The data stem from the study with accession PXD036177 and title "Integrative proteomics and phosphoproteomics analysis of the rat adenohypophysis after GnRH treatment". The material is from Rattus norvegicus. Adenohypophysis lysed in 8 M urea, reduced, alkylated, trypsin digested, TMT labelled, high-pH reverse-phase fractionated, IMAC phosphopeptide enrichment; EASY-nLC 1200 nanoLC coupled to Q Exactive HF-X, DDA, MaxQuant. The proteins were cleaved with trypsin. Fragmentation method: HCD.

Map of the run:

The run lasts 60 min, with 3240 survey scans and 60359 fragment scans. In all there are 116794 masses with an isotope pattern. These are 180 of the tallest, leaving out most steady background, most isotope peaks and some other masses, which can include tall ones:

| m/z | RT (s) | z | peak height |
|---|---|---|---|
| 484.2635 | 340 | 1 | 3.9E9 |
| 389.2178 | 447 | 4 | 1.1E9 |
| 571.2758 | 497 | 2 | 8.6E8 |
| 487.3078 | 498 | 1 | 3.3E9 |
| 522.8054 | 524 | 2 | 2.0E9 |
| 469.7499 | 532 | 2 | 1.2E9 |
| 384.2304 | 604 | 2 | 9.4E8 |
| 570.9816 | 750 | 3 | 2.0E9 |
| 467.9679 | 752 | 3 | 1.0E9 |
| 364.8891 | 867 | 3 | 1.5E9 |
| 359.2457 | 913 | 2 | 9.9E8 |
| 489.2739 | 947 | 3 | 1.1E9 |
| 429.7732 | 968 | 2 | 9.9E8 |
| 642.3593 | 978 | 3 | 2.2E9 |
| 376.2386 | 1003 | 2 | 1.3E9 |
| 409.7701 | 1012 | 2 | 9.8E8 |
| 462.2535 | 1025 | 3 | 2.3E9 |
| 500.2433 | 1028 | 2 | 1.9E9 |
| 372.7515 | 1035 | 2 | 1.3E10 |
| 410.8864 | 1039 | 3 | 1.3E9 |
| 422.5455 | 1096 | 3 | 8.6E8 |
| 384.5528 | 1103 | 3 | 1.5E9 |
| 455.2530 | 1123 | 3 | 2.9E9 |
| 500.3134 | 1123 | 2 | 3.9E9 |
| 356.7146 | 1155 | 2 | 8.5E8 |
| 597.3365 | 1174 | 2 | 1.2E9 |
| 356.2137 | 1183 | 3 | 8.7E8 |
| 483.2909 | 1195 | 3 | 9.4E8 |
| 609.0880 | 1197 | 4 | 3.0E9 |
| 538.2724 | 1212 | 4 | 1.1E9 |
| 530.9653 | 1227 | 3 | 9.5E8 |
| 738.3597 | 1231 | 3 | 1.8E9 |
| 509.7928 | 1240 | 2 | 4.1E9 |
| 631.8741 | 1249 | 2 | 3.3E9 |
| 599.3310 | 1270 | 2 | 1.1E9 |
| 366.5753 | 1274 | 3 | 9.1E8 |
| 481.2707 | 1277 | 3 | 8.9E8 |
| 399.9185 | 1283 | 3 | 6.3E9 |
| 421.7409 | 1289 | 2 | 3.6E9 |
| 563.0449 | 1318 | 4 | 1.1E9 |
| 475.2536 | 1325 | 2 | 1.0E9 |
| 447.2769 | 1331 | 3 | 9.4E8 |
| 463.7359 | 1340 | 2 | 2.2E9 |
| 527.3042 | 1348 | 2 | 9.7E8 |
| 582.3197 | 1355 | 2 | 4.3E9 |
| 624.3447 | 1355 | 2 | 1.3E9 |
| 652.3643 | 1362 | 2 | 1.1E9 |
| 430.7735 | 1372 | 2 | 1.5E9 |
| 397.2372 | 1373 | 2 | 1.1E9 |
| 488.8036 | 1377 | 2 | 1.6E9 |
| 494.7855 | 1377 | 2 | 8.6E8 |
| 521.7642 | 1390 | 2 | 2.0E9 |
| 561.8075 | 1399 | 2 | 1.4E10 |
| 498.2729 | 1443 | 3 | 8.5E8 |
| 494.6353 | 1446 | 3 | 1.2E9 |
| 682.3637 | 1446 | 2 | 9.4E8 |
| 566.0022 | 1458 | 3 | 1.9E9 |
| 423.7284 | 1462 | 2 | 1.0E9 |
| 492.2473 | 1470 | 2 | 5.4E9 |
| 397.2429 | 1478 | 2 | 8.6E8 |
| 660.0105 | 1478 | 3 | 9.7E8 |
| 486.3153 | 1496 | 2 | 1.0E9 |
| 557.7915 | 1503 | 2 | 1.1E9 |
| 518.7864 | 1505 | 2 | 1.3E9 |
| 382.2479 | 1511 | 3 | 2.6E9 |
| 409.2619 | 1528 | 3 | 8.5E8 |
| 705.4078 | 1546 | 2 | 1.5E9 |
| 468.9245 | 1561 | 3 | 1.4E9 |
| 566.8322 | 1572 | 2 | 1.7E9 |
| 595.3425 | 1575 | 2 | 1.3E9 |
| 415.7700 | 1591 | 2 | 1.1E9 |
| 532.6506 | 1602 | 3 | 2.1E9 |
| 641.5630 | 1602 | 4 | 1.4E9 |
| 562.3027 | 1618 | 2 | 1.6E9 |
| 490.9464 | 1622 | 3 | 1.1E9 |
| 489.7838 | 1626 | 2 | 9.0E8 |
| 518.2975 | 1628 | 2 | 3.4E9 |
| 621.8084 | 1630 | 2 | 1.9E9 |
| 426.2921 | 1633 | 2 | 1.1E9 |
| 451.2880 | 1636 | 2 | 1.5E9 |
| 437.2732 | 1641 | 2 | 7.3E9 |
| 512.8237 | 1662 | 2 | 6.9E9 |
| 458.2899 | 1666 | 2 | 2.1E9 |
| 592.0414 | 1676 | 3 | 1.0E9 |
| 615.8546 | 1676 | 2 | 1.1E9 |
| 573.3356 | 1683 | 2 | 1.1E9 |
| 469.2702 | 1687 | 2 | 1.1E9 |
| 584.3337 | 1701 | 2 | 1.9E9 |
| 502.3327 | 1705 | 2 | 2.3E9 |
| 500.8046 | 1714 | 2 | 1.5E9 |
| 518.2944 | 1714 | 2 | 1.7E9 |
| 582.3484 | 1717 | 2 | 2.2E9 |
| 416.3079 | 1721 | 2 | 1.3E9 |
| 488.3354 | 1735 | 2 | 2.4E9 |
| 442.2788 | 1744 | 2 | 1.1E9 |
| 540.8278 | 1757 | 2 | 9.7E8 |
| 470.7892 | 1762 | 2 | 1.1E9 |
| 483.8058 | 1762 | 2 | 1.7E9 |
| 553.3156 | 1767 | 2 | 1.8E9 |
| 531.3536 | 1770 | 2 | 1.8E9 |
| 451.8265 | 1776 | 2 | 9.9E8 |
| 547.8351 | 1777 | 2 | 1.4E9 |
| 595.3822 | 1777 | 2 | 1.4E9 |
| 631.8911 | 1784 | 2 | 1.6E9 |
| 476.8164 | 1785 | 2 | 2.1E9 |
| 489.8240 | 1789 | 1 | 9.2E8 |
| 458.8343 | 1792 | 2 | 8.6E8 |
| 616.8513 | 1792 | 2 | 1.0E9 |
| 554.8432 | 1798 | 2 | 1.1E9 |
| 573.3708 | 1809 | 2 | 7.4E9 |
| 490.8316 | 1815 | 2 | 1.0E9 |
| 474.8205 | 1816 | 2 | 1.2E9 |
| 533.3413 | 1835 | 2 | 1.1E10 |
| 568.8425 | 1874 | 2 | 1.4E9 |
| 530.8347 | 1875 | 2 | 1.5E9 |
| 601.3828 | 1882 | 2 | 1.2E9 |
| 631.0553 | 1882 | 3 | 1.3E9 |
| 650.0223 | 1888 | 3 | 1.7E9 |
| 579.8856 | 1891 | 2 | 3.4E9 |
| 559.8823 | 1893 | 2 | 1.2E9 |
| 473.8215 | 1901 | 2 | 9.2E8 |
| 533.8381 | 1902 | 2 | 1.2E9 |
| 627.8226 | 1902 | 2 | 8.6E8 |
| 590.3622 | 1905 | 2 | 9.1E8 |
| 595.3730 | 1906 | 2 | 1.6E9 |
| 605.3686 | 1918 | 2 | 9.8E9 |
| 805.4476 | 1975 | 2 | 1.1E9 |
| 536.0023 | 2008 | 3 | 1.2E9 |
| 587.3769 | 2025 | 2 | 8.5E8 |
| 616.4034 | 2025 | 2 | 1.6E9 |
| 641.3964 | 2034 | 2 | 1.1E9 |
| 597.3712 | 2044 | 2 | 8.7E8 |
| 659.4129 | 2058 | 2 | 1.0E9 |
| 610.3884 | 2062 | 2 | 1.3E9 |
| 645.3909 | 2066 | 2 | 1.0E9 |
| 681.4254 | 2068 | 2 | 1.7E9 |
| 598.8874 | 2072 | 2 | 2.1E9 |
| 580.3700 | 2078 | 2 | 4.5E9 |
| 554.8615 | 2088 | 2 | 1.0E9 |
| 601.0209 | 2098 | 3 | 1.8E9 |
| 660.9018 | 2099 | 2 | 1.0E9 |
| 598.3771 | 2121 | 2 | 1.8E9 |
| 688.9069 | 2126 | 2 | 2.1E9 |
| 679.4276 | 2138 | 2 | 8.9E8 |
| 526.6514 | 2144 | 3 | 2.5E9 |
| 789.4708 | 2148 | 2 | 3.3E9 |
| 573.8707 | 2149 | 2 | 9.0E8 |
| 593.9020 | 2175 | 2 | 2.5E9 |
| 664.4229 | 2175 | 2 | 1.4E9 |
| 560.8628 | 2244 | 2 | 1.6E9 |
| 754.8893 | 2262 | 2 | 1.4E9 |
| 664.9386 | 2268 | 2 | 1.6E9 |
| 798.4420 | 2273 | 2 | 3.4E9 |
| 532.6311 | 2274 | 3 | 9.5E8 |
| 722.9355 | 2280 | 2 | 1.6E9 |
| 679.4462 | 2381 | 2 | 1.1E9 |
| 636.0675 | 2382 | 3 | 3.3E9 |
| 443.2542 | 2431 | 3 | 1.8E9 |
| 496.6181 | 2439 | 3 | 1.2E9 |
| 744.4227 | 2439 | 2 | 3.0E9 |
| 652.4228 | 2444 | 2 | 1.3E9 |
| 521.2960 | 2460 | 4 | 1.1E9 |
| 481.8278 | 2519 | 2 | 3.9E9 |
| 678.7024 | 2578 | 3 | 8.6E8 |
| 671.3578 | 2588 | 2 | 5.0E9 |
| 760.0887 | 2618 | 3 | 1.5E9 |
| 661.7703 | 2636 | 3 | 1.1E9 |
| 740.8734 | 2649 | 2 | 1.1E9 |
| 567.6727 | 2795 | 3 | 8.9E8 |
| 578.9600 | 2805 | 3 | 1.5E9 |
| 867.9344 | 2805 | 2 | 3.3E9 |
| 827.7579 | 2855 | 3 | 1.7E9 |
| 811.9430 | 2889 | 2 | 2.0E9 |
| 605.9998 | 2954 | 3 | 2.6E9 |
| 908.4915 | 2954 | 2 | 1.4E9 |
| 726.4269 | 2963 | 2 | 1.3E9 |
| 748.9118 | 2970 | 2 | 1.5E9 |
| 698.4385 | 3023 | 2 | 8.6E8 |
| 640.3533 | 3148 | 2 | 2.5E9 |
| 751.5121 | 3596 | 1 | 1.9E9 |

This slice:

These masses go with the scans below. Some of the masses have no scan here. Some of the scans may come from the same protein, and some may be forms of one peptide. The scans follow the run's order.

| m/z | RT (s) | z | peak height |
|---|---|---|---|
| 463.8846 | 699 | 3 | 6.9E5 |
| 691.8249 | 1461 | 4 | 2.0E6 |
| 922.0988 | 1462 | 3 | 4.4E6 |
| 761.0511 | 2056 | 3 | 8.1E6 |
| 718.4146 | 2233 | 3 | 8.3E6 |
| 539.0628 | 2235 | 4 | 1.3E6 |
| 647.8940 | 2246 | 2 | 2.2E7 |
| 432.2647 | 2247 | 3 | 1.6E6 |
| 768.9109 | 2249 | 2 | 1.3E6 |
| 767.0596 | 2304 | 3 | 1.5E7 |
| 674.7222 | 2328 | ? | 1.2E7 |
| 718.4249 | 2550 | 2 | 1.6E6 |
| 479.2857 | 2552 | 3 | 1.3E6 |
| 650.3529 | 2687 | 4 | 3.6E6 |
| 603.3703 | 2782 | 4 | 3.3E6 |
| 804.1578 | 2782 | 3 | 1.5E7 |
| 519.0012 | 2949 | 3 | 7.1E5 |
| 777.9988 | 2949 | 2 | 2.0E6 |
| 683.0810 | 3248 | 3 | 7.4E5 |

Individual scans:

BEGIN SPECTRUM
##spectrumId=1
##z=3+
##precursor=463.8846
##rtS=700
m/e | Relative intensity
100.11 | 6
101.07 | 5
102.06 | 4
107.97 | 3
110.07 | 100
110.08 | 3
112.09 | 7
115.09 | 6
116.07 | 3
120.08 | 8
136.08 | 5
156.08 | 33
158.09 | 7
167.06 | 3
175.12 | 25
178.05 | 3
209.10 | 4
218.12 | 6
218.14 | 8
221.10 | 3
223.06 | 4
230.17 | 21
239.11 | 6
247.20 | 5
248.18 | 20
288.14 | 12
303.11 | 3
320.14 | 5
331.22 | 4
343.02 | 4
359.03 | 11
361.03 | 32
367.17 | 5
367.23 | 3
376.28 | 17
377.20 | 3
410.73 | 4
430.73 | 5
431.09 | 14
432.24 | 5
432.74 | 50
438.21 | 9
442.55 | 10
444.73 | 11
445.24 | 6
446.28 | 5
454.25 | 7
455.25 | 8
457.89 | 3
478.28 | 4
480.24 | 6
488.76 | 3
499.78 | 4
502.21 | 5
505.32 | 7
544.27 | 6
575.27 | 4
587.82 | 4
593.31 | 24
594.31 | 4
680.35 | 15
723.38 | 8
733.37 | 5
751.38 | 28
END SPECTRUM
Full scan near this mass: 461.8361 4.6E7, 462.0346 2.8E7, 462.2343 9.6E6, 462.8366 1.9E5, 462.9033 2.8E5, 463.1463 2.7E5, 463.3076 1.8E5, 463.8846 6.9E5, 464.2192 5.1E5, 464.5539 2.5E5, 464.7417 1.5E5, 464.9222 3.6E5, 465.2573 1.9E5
Top candidate: [+229.1629]-TFDSAHAQM[+15.9949]H
Match confidence: 0.99
Annotated peaks:
mz,ion
156.08,y1
303.11,y2
502.21,y4
320.14,y5++
331.22,b1
478.28,b2
593.31,b3
680.35,b4
751.38,b5
444.73,b6++
480.24,b7++
544.27,b8++
239.11,y2-CH4SO
367.17,y3-CH4SO
438.21,y4-CH4SO
575.27,y5-CH4SO
288.14,y5-CH4SO++
733.37,b5-H2O
723.38,a5
442.55,parent-CH4SO+++
457.89,parent-H2O+++
101.07,immonium Q
110.07,immonium H
120.08,immonium F
230.17,cleaved tag

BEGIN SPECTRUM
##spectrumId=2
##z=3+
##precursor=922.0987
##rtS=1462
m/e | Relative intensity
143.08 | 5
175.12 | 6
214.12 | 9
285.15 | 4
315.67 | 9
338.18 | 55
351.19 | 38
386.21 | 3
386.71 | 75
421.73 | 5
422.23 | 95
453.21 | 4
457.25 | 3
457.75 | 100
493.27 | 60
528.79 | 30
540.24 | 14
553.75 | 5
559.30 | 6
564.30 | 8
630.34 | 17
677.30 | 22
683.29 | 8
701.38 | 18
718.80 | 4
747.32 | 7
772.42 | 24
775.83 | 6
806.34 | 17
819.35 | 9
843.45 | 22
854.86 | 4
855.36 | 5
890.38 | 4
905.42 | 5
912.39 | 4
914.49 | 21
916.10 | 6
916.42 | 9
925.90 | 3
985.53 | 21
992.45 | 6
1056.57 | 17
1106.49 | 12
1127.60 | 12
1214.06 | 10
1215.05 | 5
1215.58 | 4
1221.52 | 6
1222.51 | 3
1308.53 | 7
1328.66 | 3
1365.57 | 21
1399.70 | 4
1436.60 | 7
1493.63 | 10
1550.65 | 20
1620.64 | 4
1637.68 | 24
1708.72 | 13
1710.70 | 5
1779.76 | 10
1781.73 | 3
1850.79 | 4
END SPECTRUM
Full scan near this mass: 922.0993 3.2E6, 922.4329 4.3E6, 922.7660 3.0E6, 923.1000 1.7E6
Top candidate: [+229.1629]-GGGSAAAAAAAAASGGAGSDNSVEHSDYR
Match confidence: 0.99
Annotated peaks:
mz,ion
175.12,y1
338.18,y2
453.21,y3
540.24,y4
677.30,y5
806.34,y6
905.42,y7
992.45,y8
1106.49,y9
553.75,y9++
1221.52,y10
1308.53,y11
1365.57,y12
683.29,y12++
1436.60,y13
718.80,y13++
1493.63,y14
747.32,y14++
1550.65,y15
775.83,y15++
1637.68,y16
819.35,y16++
1708.72,y17
854.86,y17++
1779.76,y18
890.38,y18++
1850.79,y19
925.90,y19++
559.30,b5
630.34,b6
701.38,b7
772.42,b8
843.45,b9
914.49,b10
985.53,b11
1056.57,b12
1127.60,b13
1328.66,b16
1399.70,b17
1214.06,b27++
1620.64,y16-NH3
916.10,parent-H2O+++
916.42,parent-NH3+++
143.08,AA internal
214.12,AAA internal
285.15,AAAA internal
855.36,y17++ 13C

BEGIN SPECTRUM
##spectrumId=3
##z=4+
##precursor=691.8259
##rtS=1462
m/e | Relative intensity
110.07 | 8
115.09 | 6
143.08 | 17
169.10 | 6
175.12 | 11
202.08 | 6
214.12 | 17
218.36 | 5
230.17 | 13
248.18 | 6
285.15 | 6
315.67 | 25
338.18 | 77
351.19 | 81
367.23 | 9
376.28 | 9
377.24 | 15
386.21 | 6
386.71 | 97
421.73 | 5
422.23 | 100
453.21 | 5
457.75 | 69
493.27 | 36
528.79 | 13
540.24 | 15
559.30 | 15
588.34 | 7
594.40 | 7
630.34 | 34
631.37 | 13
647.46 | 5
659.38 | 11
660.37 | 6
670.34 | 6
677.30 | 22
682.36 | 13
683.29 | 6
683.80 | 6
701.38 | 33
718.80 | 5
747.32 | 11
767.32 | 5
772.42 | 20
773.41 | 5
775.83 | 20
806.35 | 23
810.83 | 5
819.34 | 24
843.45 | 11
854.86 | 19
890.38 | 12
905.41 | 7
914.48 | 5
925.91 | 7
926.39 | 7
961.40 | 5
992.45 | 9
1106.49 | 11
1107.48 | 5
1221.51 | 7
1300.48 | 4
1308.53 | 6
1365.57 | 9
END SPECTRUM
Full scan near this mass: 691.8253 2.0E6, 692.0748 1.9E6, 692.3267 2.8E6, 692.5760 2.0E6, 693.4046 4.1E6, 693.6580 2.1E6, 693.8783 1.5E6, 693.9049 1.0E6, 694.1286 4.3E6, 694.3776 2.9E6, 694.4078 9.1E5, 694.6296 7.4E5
Same neutral mass as scan 2, at another charge and at about the same time. The peaks in common include that scan's y12++, y13++, y14++, y15++, y16++, y17++, y18++ and y19++.
Top candidate: [+229.1629]-GGGSAAAAAAAAASGGAGSDNSVEHSDYR
Match confidence: 0.99
Annotated peaks:
mz,ion
175.12,y1
338.18,y2
453.21,y3
540.24,y4
677.30,y5
806.35,y6
905.41,y7
992.45,y8
1106.49,y9
1221.51,y10
1308.53,y11
1365.57,y12
683.29,y12++
718.80,y13++
747.32,y14++
775.83,y15++
819.34,y16++
854.86,y17++
890.38,y18++
925.91,y19++
961.40,y20++
559.30,b5
630.34,b6
701.38,b7
772.42,b8
843.45,b9
914.48,b10
767.32,y15-NH3++
810.83,y16-NH3++
115.09,AA-CO internal
143.08,AA internal
202.08,NS internal
214.12,AAA internal
285.15,AAAA internal
110.07,immonium H
230.17,cleaved tag

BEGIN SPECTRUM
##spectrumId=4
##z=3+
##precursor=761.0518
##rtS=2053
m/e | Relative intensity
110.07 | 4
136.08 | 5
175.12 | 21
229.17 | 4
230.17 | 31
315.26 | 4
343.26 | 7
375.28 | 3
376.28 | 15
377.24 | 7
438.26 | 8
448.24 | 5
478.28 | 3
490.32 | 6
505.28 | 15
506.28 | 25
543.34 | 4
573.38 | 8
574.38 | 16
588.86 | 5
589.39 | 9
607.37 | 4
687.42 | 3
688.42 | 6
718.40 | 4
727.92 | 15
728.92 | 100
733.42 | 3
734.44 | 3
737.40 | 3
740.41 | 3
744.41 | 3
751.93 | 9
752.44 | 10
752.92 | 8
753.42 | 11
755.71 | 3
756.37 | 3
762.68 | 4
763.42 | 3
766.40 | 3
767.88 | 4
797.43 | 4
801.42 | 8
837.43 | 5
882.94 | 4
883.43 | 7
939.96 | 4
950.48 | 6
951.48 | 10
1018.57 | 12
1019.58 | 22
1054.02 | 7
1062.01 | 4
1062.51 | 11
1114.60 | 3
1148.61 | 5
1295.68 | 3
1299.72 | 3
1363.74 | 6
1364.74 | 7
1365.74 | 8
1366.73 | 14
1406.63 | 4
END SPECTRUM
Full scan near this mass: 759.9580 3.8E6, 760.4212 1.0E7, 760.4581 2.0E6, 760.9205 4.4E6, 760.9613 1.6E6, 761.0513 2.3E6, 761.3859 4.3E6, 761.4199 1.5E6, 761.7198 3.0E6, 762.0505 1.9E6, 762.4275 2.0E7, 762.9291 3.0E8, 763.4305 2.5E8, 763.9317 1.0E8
Top candidate: [+229.1629]-GC[+57.0215]AK[+229.1629]PLC[+57.0215]C[+57.0215]EC[+57.0215]ALLDR
Match confidence: 0.90
Annotated peaks:
mz,ion
175.12,y1
1406.63,y11
438.26,b4++
543.34,b6++
767.88,b9++
883.43,b11++
939.96,b12++
1054.02,b14++
230.17,cleaved tag

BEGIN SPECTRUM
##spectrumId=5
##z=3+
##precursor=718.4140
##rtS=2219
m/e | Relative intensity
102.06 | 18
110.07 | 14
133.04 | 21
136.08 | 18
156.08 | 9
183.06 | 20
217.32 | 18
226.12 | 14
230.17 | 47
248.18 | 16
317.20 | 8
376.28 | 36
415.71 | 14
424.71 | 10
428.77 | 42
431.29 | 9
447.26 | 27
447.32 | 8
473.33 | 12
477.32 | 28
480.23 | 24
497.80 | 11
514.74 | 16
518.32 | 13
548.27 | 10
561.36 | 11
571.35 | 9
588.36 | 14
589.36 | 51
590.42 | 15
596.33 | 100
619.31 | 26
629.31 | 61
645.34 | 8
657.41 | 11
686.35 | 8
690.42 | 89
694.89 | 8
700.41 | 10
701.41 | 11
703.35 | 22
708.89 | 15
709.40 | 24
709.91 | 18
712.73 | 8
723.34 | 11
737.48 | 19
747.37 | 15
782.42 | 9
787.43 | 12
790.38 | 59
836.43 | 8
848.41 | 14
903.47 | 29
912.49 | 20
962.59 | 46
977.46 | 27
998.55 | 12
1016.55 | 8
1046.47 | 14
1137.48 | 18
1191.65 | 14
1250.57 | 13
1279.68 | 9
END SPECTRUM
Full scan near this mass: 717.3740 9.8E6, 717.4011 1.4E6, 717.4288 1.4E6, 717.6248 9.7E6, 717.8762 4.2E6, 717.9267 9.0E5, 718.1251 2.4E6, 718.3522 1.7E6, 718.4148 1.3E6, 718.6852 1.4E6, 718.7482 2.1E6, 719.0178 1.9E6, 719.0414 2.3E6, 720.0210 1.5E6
Top candidate: [+229.1629]-K[+229.1629]GPN[+0.9840]GYDPQFITK[+229.1629]
Match confidence: 0.95
Annotated peaks:
mz,ion
376.28,y1
477.32,y2
590.42,y3
737.48,y4
962.59,y6
428.77,b4++
1191.65,b7
596.33,b7++
708.89,b9++
782.42,b10++
1279.68,y9-H2O
712.73,parent-NH3+++
136.08,immonium Y
230.17,cleaved tag

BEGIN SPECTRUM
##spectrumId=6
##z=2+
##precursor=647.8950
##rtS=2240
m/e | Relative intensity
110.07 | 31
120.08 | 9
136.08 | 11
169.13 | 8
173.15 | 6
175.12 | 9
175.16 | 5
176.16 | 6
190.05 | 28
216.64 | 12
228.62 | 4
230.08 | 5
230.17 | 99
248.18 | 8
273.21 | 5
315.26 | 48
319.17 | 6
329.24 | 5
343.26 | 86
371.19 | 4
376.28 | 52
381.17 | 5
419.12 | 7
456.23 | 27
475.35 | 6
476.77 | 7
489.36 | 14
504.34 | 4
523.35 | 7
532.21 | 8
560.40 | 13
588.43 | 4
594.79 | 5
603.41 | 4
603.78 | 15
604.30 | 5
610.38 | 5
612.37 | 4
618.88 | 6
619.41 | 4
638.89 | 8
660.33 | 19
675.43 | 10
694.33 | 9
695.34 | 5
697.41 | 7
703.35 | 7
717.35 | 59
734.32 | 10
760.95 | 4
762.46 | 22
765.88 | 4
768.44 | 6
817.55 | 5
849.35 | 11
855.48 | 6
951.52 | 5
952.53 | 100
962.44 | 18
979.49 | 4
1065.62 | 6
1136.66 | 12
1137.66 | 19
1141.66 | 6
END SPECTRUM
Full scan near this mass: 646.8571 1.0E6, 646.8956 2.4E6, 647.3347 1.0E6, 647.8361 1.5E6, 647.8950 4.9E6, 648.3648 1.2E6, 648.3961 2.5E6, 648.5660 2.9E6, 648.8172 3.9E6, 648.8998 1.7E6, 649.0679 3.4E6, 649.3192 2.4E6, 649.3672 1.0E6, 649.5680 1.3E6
Top candidate: [+229.1629]-IPSASSFK[+229.1629]
Match confidence: 0.99
Annotated peaks:
mz,ion
376.28,y1
523.35,y2
610.38,y3
697.41,y4
768.44,y5
855.48,y6
952.53,y7
476.77,y7++
343.26,b1
315.26,a1
638.89,parent-H2O++
120.08,immonium F
230.17,cleaved tag
Probably mixed in: [+229.1629]-DSFDDRGPSLNPVLDYDHGSR, 4+, precursor 648.57. Ions: y1 175.12, y3 319.17, y4 456.23, b4 694.33, y6 734.32, y7 849.35, y8 962.44

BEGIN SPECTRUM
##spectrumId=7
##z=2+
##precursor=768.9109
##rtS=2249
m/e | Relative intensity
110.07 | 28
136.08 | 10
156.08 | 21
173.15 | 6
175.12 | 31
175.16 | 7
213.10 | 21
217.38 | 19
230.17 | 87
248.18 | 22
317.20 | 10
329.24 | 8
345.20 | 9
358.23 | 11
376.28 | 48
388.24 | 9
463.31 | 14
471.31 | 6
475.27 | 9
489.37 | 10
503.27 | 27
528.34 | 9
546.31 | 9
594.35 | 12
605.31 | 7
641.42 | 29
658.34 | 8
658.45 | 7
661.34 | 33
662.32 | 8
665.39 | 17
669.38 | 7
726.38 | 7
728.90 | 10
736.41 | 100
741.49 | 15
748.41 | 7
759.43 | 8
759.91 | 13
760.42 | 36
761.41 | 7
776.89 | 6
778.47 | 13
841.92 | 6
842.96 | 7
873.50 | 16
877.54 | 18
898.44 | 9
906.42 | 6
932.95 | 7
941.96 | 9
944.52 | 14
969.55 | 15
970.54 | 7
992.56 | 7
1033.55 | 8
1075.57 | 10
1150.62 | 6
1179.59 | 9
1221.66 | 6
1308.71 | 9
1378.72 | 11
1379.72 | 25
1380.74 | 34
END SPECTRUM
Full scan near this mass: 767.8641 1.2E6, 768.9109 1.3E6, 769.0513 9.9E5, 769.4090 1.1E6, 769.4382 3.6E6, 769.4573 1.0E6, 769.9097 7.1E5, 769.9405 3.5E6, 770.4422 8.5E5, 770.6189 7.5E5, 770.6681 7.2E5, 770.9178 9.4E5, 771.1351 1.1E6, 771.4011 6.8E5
Top candidate: [+229.1629]-QSTC[+57.0215]EAVMILR
Match confidence: 0.45
Annotated peaks:
mz,ion
175.12,y1
358.23,b1
546.31,b3
906.42,b6
230.17,cleaved tag

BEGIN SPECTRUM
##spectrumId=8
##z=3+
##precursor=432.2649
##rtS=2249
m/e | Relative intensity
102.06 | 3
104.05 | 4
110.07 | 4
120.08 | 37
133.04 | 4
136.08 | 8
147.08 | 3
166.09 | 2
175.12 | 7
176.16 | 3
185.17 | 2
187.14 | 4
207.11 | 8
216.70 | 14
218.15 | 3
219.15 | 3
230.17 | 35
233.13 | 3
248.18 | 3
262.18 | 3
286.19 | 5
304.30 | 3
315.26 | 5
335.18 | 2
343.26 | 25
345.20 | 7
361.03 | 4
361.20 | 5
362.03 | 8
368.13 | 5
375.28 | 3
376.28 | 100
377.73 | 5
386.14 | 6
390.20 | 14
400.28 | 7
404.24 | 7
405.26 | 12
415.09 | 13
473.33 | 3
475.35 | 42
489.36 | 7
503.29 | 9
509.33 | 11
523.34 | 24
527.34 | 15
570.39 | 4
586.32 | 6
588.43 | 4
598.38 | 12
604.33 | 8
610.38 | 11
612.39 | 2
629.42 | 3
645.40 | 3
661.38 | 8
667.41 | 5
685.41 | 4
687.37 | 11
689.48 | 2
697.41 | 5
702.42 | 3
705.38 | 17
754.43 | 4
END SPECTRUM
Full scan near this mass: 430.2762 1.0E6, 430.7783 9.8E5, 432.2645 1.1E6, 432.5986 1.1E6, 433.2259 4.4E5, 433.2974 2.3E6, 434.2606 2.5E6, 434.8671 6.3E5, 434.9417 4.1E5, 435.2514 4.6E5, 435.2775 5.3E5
The same neutral mass as scan 6, at another charge and at about the same time. Shared peaks include that scan's b1, y1, y2, y3 and y4.
Top candidate: [+229.1629]-IPSASSFK[+229.1629]
Match confidence: 0.99
Annotated peaks:
mz,ion
376.28,y1
523.34,y2
262.18,y2++
610.38,y3
697.41,y4
343.26,b1
527.34,b3
598.38,b4
685.41,b5
509.33,b3-H2O
667.41,b5-H2O
754.43,b6-H2O
315.26,a1
120.08,immonium F
230.17,cleaved tag

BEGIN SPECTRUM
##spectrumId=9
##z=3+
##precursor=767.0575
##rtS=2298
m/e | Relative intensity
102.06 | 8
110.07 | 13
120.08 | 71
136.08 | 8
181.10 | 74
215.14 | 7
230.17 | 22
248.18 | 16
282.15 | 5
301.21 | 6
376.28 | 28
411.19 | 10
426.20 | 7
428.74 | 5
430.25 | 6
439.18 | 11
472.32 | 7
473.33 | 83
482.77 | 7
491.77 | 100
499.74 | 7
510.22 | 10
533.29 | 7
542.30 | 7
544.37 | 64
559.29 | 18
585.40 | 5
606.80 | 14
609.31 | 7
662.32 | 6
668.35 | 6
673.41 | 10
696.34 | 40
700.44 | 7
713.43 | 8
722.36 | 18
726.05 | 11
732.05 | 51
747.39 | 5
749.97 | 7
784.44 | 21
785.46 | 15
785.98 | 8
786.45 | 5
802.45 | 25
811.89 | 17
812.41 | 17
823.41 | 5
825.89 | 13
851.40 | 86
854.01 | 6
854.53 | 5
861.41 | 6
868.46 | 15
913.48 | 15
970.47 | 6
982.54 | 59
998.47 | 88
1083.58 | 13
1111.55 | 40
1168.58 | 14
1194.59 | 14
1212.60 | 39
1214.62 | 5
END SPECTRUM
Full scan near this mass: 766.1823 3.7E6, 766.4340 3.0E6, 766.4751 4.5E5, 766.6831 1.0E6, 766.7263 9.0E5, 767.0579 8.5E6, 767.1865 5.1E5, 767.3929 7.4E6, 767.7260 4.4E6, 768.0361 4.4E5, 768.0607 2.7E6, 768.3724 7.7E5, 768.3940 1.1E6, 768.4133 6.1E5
Top candidate: unassigned

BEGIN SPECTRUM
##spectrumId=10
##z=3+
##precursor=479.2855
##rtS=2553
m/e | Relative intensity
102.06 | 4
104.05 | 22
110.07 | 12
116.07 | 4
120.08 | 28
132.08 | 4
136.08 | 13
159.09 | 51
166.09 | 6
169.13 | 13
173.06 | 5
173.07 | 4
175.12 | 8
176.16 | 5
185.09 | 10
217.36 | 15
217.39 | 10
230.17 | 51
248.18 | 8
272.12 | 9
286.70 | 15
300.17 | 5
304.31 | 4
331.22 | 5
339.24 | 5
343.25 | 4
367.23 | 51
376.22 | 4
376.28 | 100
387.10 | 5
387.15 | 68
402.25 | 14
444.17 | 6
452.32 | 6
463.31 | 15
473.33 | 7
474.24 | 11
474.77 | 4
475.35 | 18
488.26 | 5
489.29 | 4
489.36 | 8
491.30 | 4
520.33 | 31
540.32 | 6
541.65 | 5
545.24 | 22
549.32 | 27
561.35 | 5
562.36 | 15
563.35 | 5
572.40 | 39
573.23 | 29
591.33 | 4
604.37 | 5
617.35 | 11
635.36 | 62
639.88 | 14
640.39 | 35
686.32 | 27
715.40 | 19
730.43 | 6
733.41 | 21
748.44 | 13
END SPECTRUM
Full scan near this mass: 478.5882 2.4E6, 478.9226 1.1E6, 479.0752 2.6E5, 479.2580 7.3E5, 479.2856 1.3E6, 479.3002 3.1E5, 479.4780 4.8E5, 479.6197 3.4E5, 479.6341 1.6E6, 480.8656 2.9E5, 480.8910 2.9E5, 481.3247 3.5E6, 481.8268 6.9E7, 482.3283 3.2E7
Top candidate: [+229.1629]-TAFPSMPVK[+229.1629]
Match confidence: 0.99
Annotated peaks:
mz,ion
376.28,y1
475.35,y2
572.40,y3
286.70,y3++
331.22,b1
402.25,b2
549.32,b3
733.41,b5
715.40,b5-H2O
104.05,immonium M
120.08,immonium F
230.17,cleaved tag

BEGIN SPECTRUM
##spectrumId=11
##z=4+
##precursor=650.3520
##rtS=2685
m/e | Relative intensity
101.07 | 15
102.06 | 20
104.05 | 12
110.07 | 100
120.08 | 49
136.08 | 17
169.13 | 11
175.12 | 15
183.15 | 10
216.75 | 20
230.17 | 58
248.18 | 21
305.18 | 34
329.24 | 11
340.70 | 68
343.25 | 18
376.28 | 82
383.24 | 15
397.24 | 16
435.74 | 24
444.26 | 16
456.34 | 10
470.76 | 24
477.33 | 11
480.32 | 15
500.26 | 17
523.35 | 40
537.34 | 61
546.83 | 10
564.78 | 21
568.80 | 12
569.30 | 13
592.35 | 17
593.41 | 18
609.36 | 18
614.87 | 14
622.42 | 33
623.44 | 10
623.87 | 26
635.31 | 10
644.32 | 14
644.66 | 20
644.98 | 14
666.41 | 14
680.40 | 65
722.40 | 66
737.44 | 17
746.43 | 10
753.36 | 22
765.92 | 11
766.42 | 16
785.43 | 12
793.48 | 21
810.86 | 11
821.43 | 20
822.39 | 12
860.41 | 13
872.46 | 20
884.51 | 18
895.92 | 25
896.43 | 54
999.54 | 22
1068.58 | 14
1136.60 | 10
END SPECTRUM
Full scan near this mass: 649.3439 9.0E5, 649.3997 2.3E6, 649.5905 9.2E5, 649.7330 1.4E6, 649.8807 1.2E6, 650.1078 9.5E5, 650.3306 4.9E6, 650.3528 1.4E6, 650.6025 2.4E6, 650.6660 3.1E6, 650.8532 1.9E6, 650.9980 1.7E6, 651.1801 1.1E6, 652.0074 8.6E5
Top candidate: [+229.1629]-IHEAIM[+15.9949]QSPPIHDFDVFK[+229.1629]
Match confidence: 0.99
Annotated peaks:
mz,ion
376.28,y1
523.35,y2
622.42,y3
737.44,y4
884.51,y5
999.54,y6
1136.60,y7
568.80,y7++
722.40,y10++
765.92,y11++
343.25,b1
480.32,b2
609.36,b3
305.18,b3++
680.40,b4
340.70,b4++
793.48,b5
397.24,b5++
470.76,b6++
1068.58,b7
821.43,y12-NH3++
569.30,b8-H2O++
101.07,immonium Q
102.06,immonium E
104.05,immonium M
110.07,immonium H
120.08,immonium F
230.17,cleaved tag
766.42,y11++ 13C

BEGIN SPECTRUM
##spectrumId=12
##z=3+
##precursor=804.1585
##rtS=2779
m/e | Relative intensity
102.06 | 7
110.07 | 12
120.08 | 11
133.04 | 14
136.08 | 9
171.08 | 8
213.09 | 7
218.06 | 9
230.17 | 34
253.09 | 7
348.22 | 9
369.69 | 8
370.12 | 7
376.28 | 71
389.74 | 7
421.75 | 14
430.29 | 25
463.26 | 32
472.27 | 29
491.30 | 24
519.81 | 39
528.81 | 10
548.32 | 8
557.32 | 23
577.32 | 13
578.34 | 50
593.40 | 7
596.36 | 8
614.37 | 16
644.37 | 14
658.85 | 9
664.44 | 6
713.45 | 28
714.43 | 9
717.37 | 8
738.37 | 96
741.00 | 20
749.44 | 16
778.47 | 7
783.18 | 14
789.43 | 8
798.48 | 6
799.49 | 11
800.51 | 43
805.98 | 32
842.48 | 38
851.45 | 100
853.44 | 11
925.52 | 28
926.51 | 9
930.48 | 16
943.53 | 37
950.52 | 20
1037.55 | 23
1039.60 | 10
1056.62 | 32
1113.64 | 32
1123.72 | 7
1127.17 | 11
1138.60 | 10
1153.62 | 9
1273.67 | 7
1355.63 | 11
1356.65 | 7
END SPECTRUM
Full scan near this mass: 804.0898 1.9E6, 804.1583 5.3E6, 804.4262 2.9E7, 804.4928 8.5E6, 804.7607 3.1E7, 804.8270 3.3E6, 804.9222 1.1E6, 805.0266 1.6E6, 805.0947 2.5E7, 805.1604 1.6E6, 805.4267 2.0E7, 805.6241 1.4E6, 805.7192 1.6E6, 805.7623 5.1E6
Top candidate: [+229.1629]-NELQTDK[+229.1629]PIIPLVDK[+229.1629]
Match confidence: 0.90
Annotated peaks:
mz,ion
376.28,y1
491.30,y2
800.51,y5
1123.72,y8
741.00,y9++
930.48,b6
644.37,b7++
749.44,b9++
805.98,b10++
798.48,parent-NH3+++
102.06,immonium E
230.17,cleaved tag
Probably mixed in: [+229.1629]-SLPSVETLGC[+57.0215]TSVIC[+57.0215]SDK[+229.1629], 3+, precursor 804.43. Ions: b2 430.29, y3 578.34, b4 614.37, y4 738.37, b6 842.48, y5 851.45, b7 943.53, y6 950.52, y7 1037.55, b8 1056.62, b9 1113.64, y8 1138.60, b10 1273.67

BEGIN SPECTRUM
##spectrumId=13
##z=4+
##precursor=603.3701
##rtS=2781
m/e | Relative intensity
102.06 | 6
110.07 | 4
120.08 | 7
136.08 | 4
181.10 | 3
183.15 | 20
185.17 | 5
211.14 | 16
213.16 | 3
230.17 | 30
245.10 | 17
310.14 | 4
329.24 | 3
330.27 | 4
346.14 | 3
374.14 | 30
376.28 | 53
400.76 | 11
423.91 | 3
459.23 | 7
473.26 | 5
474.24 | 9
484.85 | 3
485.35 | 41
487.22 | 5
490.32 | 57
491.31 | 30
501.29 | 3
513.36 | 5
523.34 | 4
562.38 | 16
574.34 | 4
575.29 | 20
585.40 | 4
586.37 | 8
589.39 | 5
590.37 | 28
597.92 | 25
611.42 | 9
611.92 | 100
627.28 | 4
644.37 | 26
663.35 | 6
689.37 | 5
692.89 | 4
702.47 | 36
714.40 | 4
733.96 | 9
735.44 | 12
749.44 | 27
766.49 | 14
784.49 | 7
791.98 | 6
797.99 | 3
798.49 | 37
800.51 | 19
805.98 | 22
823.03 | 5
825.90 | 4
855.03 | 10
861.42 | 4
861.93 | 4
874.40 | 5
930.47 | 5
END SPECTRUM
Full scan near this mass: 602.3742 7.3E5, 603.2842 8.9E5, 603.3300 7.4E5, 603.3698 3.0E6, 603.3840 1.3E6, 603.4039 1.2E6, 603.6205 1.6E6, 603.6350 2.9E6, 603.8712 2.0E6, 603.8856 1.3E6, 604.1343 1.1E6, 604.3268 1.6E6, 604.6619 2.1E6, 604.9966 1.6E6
Same neutral mass as scan 12, at another charge and at about the same time. Recurring here: scan 12's b6, b7++, b9++, b10++, y1, y2 and y5.
Top candidate: [+229.1629]-NELQTDK[+229.1629]PIIPLVDK[+229.1629]
Match confidence: 0.99
Annotated peaks:
mz,ion
376.28,y1
491.31,y2
590.37,y3
800.51,y5
400.76,y5++
473.26,b2
714.40,b4
930.47,b6
644.37,b7++
749.44,b9++
805.98,b10++
574.34,TDK[+229.1629] internal
102.06,immonium E
230.17,cleaved tag

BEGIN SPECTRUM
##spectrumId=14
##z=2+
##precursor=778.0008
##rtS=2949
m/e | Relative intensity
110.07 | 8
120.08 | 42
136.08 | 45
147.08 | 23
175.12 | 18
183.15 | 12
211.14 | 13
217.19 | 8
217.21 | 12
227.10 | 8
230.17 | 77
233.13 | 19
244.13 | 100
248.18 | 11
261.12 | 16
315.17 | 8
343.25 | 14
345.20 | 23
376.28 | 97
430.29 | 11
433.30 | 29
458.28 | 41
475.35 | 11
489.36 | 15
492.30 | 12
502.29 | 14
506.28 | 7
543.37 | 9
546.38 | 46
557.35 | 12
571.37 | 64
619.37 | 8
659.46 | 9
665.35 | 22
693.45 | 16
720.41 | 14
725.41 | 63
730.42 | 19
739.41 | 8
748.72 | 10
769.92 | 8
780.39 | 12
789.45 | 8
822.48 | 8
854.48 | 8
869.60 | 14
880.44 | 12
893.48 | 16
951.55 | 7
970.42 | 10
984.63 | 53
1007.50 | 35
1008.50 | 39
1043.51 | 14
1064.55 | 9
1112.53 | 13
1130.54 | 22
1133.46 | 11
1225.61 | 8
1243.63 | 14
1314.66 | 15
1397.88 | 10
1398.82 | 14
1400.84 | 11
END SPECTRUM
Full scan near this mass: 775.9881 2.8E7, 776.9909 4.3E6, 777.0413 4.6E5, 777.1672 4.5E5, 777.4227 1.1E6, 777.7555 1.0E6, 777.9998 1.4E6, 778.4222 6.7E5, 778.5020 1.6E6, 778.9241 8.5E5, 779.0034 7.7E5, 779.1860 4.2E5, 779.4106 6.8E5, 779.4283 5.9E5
Top candidate: [+229.1629]-DILPGELLVK[+229.1629]
Match confidence: 0.99
Annotated peaks:
mz,ion
376.28,y1
475.35,y2
984.63,y7
345.20,b1
458.28,b2
571.37,b3
854.48,b6
430.29,a2
543.37,a3
230.17,cleaved tag

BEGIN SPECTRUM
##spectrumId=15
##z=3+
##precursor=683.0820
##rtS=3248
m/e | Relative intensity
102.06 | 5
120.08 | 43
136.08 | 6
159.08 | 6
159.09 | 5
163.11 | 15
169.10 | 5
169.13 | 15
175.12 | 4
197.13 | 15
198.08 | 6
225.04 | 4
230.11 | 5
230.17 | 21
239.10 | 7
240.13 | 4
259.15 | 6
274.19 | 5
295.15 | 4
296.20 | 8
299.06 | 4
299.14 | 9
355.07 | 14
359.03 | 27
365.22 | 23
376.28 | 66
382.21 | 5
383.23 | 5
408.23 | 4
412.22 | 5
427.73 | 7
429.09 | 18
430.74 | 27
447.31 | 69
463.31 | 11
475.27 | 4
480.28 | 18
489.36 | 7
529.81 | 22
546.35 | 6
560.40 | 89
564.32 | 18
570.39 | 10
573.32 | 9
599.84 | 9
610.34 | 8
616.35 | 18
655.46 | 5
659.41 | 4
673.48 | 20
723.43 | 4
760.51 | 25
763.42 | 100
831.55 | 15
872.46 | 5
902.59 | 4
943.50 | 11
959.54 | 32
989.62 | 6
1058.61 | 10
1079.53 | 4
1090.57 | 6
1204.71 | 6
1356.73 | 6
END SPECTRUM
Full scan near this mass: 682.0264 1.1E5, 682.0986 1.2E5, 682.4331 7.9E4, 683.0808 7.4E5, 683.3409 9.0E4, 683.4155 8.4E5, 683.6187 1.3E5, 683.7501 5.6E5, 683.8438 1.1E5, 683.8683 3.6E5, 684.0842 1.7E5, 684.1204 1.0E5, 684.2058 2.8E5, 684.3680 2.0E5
Top candidate: [+229.1629]-ADSLFPVVSAASIIAK[+229.1629]
Match confidence: 0.99
Annotated peaks:
mz,ion
376.28,y1
447.31,y2
560.40,y3
673.48,y4
760.51,y5
831.55,y6
902.59,y7
989.62,y8
616.35,b4
763.42,b5
959.54,b7
1058.61,b8
1356.73,b12-H2O
159.08,SA internal
169.13,PV-CO internal
197.13,PV internal
230.11,SAA internal
296.20,PVV internal
383.23,PVVS internal
120.08,immonium F
230.17,cleaved tag

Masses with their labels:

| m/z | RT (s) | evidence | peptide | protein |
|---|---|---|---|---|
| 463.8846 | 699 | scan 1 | [+229.1629]-TFDSAHAQM[+15.9949]H | Pml |
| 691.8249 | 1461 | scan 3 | [+229.1629]-GGGSAAAAAAAAASGGAGSDNSVEHSDYR | Pbx1 |
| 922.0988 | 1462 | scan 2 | [+229.1629]-GGGSAAAAAAAAASGGAGSDNSVEHSDYR | Pbx1 |
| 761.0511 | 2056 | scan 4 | [+229.1629]-GC[+57.0215]AK[+229.1629]PLC[+57.0215]C[+57.0215]EC[+57.0215]ALLDR | Pml |
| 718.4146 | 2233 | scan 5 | [+229.1629]-K[+229.1629]GPN[+0.9840]GYDPQFITK[+229.1629] | Mov10 |
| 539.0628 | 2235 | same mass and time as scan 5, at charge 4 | [+229.1629]-K[+229.1629]GPN[+0.9840]GYDPQFITK[+229.1629] | Mov10 |
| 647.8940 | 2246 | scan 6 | [+229.1629]-IPSASSFK[+229.1629] | Pml |
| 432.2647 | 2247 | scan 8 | [+229.1629]-IPSASSFK[+229.1629] | Pml |
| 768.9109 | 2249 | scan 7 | [+229.1629]-QSTC[+57.0215]EAVMILR (only a guess) | Pbx1, if the peptide is right |
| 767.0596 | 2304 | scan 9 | unlabelled | - |
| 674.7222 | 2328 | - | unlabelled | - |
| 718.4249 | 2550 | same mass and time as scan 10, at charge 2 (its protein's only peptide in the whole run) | [+229.1629]-TAFPSMPVK[+229.1629] | Ice2 (rests on one peptide) |
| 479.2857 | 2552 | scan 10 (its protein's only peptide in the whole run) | [+229.1629]-TAFPSMPVK[+229.1629] | Ice2 (rests on one peptide) |
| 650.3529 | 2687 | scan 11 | [+229.1629]-IHEAIM[+15.9949]QSPPIHDFDVFK[+229.1629] | Armt1 |
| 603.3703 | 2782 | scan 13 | [+229.1629]-NELQTDK[+229.1629]PIIPLVDK[+229.1629] | Armt1 |
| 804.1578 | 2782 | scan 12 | [+229.1629]-NELQTDK[+229.1629]PIIPLVDK[+229.1629] | Armt1 |
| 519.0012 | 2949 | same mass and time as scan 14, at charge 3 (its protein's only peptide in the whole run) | [+229.1629]-DILPGELLVK[+229.1629] | Smyd4 (rests on one peptide) |
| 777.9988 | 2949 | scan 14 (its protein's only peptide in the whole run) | [+229.1629]-DILPGELLVK[+229.1629] | Smyd4 (rests on one peptide) |
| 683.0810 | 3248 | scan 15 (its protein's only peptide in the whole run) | [+229.1629]-ADSLFPVVSAASIIAK[+229.1629] | Rnaseh2a (rests on one peptide) |

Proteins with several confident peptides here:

- Scans 1, 4, 6 and 8: 3 peptides of PML nuclear body scaffold (Pml, F1M589). These scans cover residues 227-241, 274-283 and 771-778 of its 934 residues.
- Scans 11, 12 and 13: 2 peptides of Damage-control phosphatase ARMT1 (Armt1, Q6AYT5). These scans cover residues 67-81 and 124-141 of its 439 residues.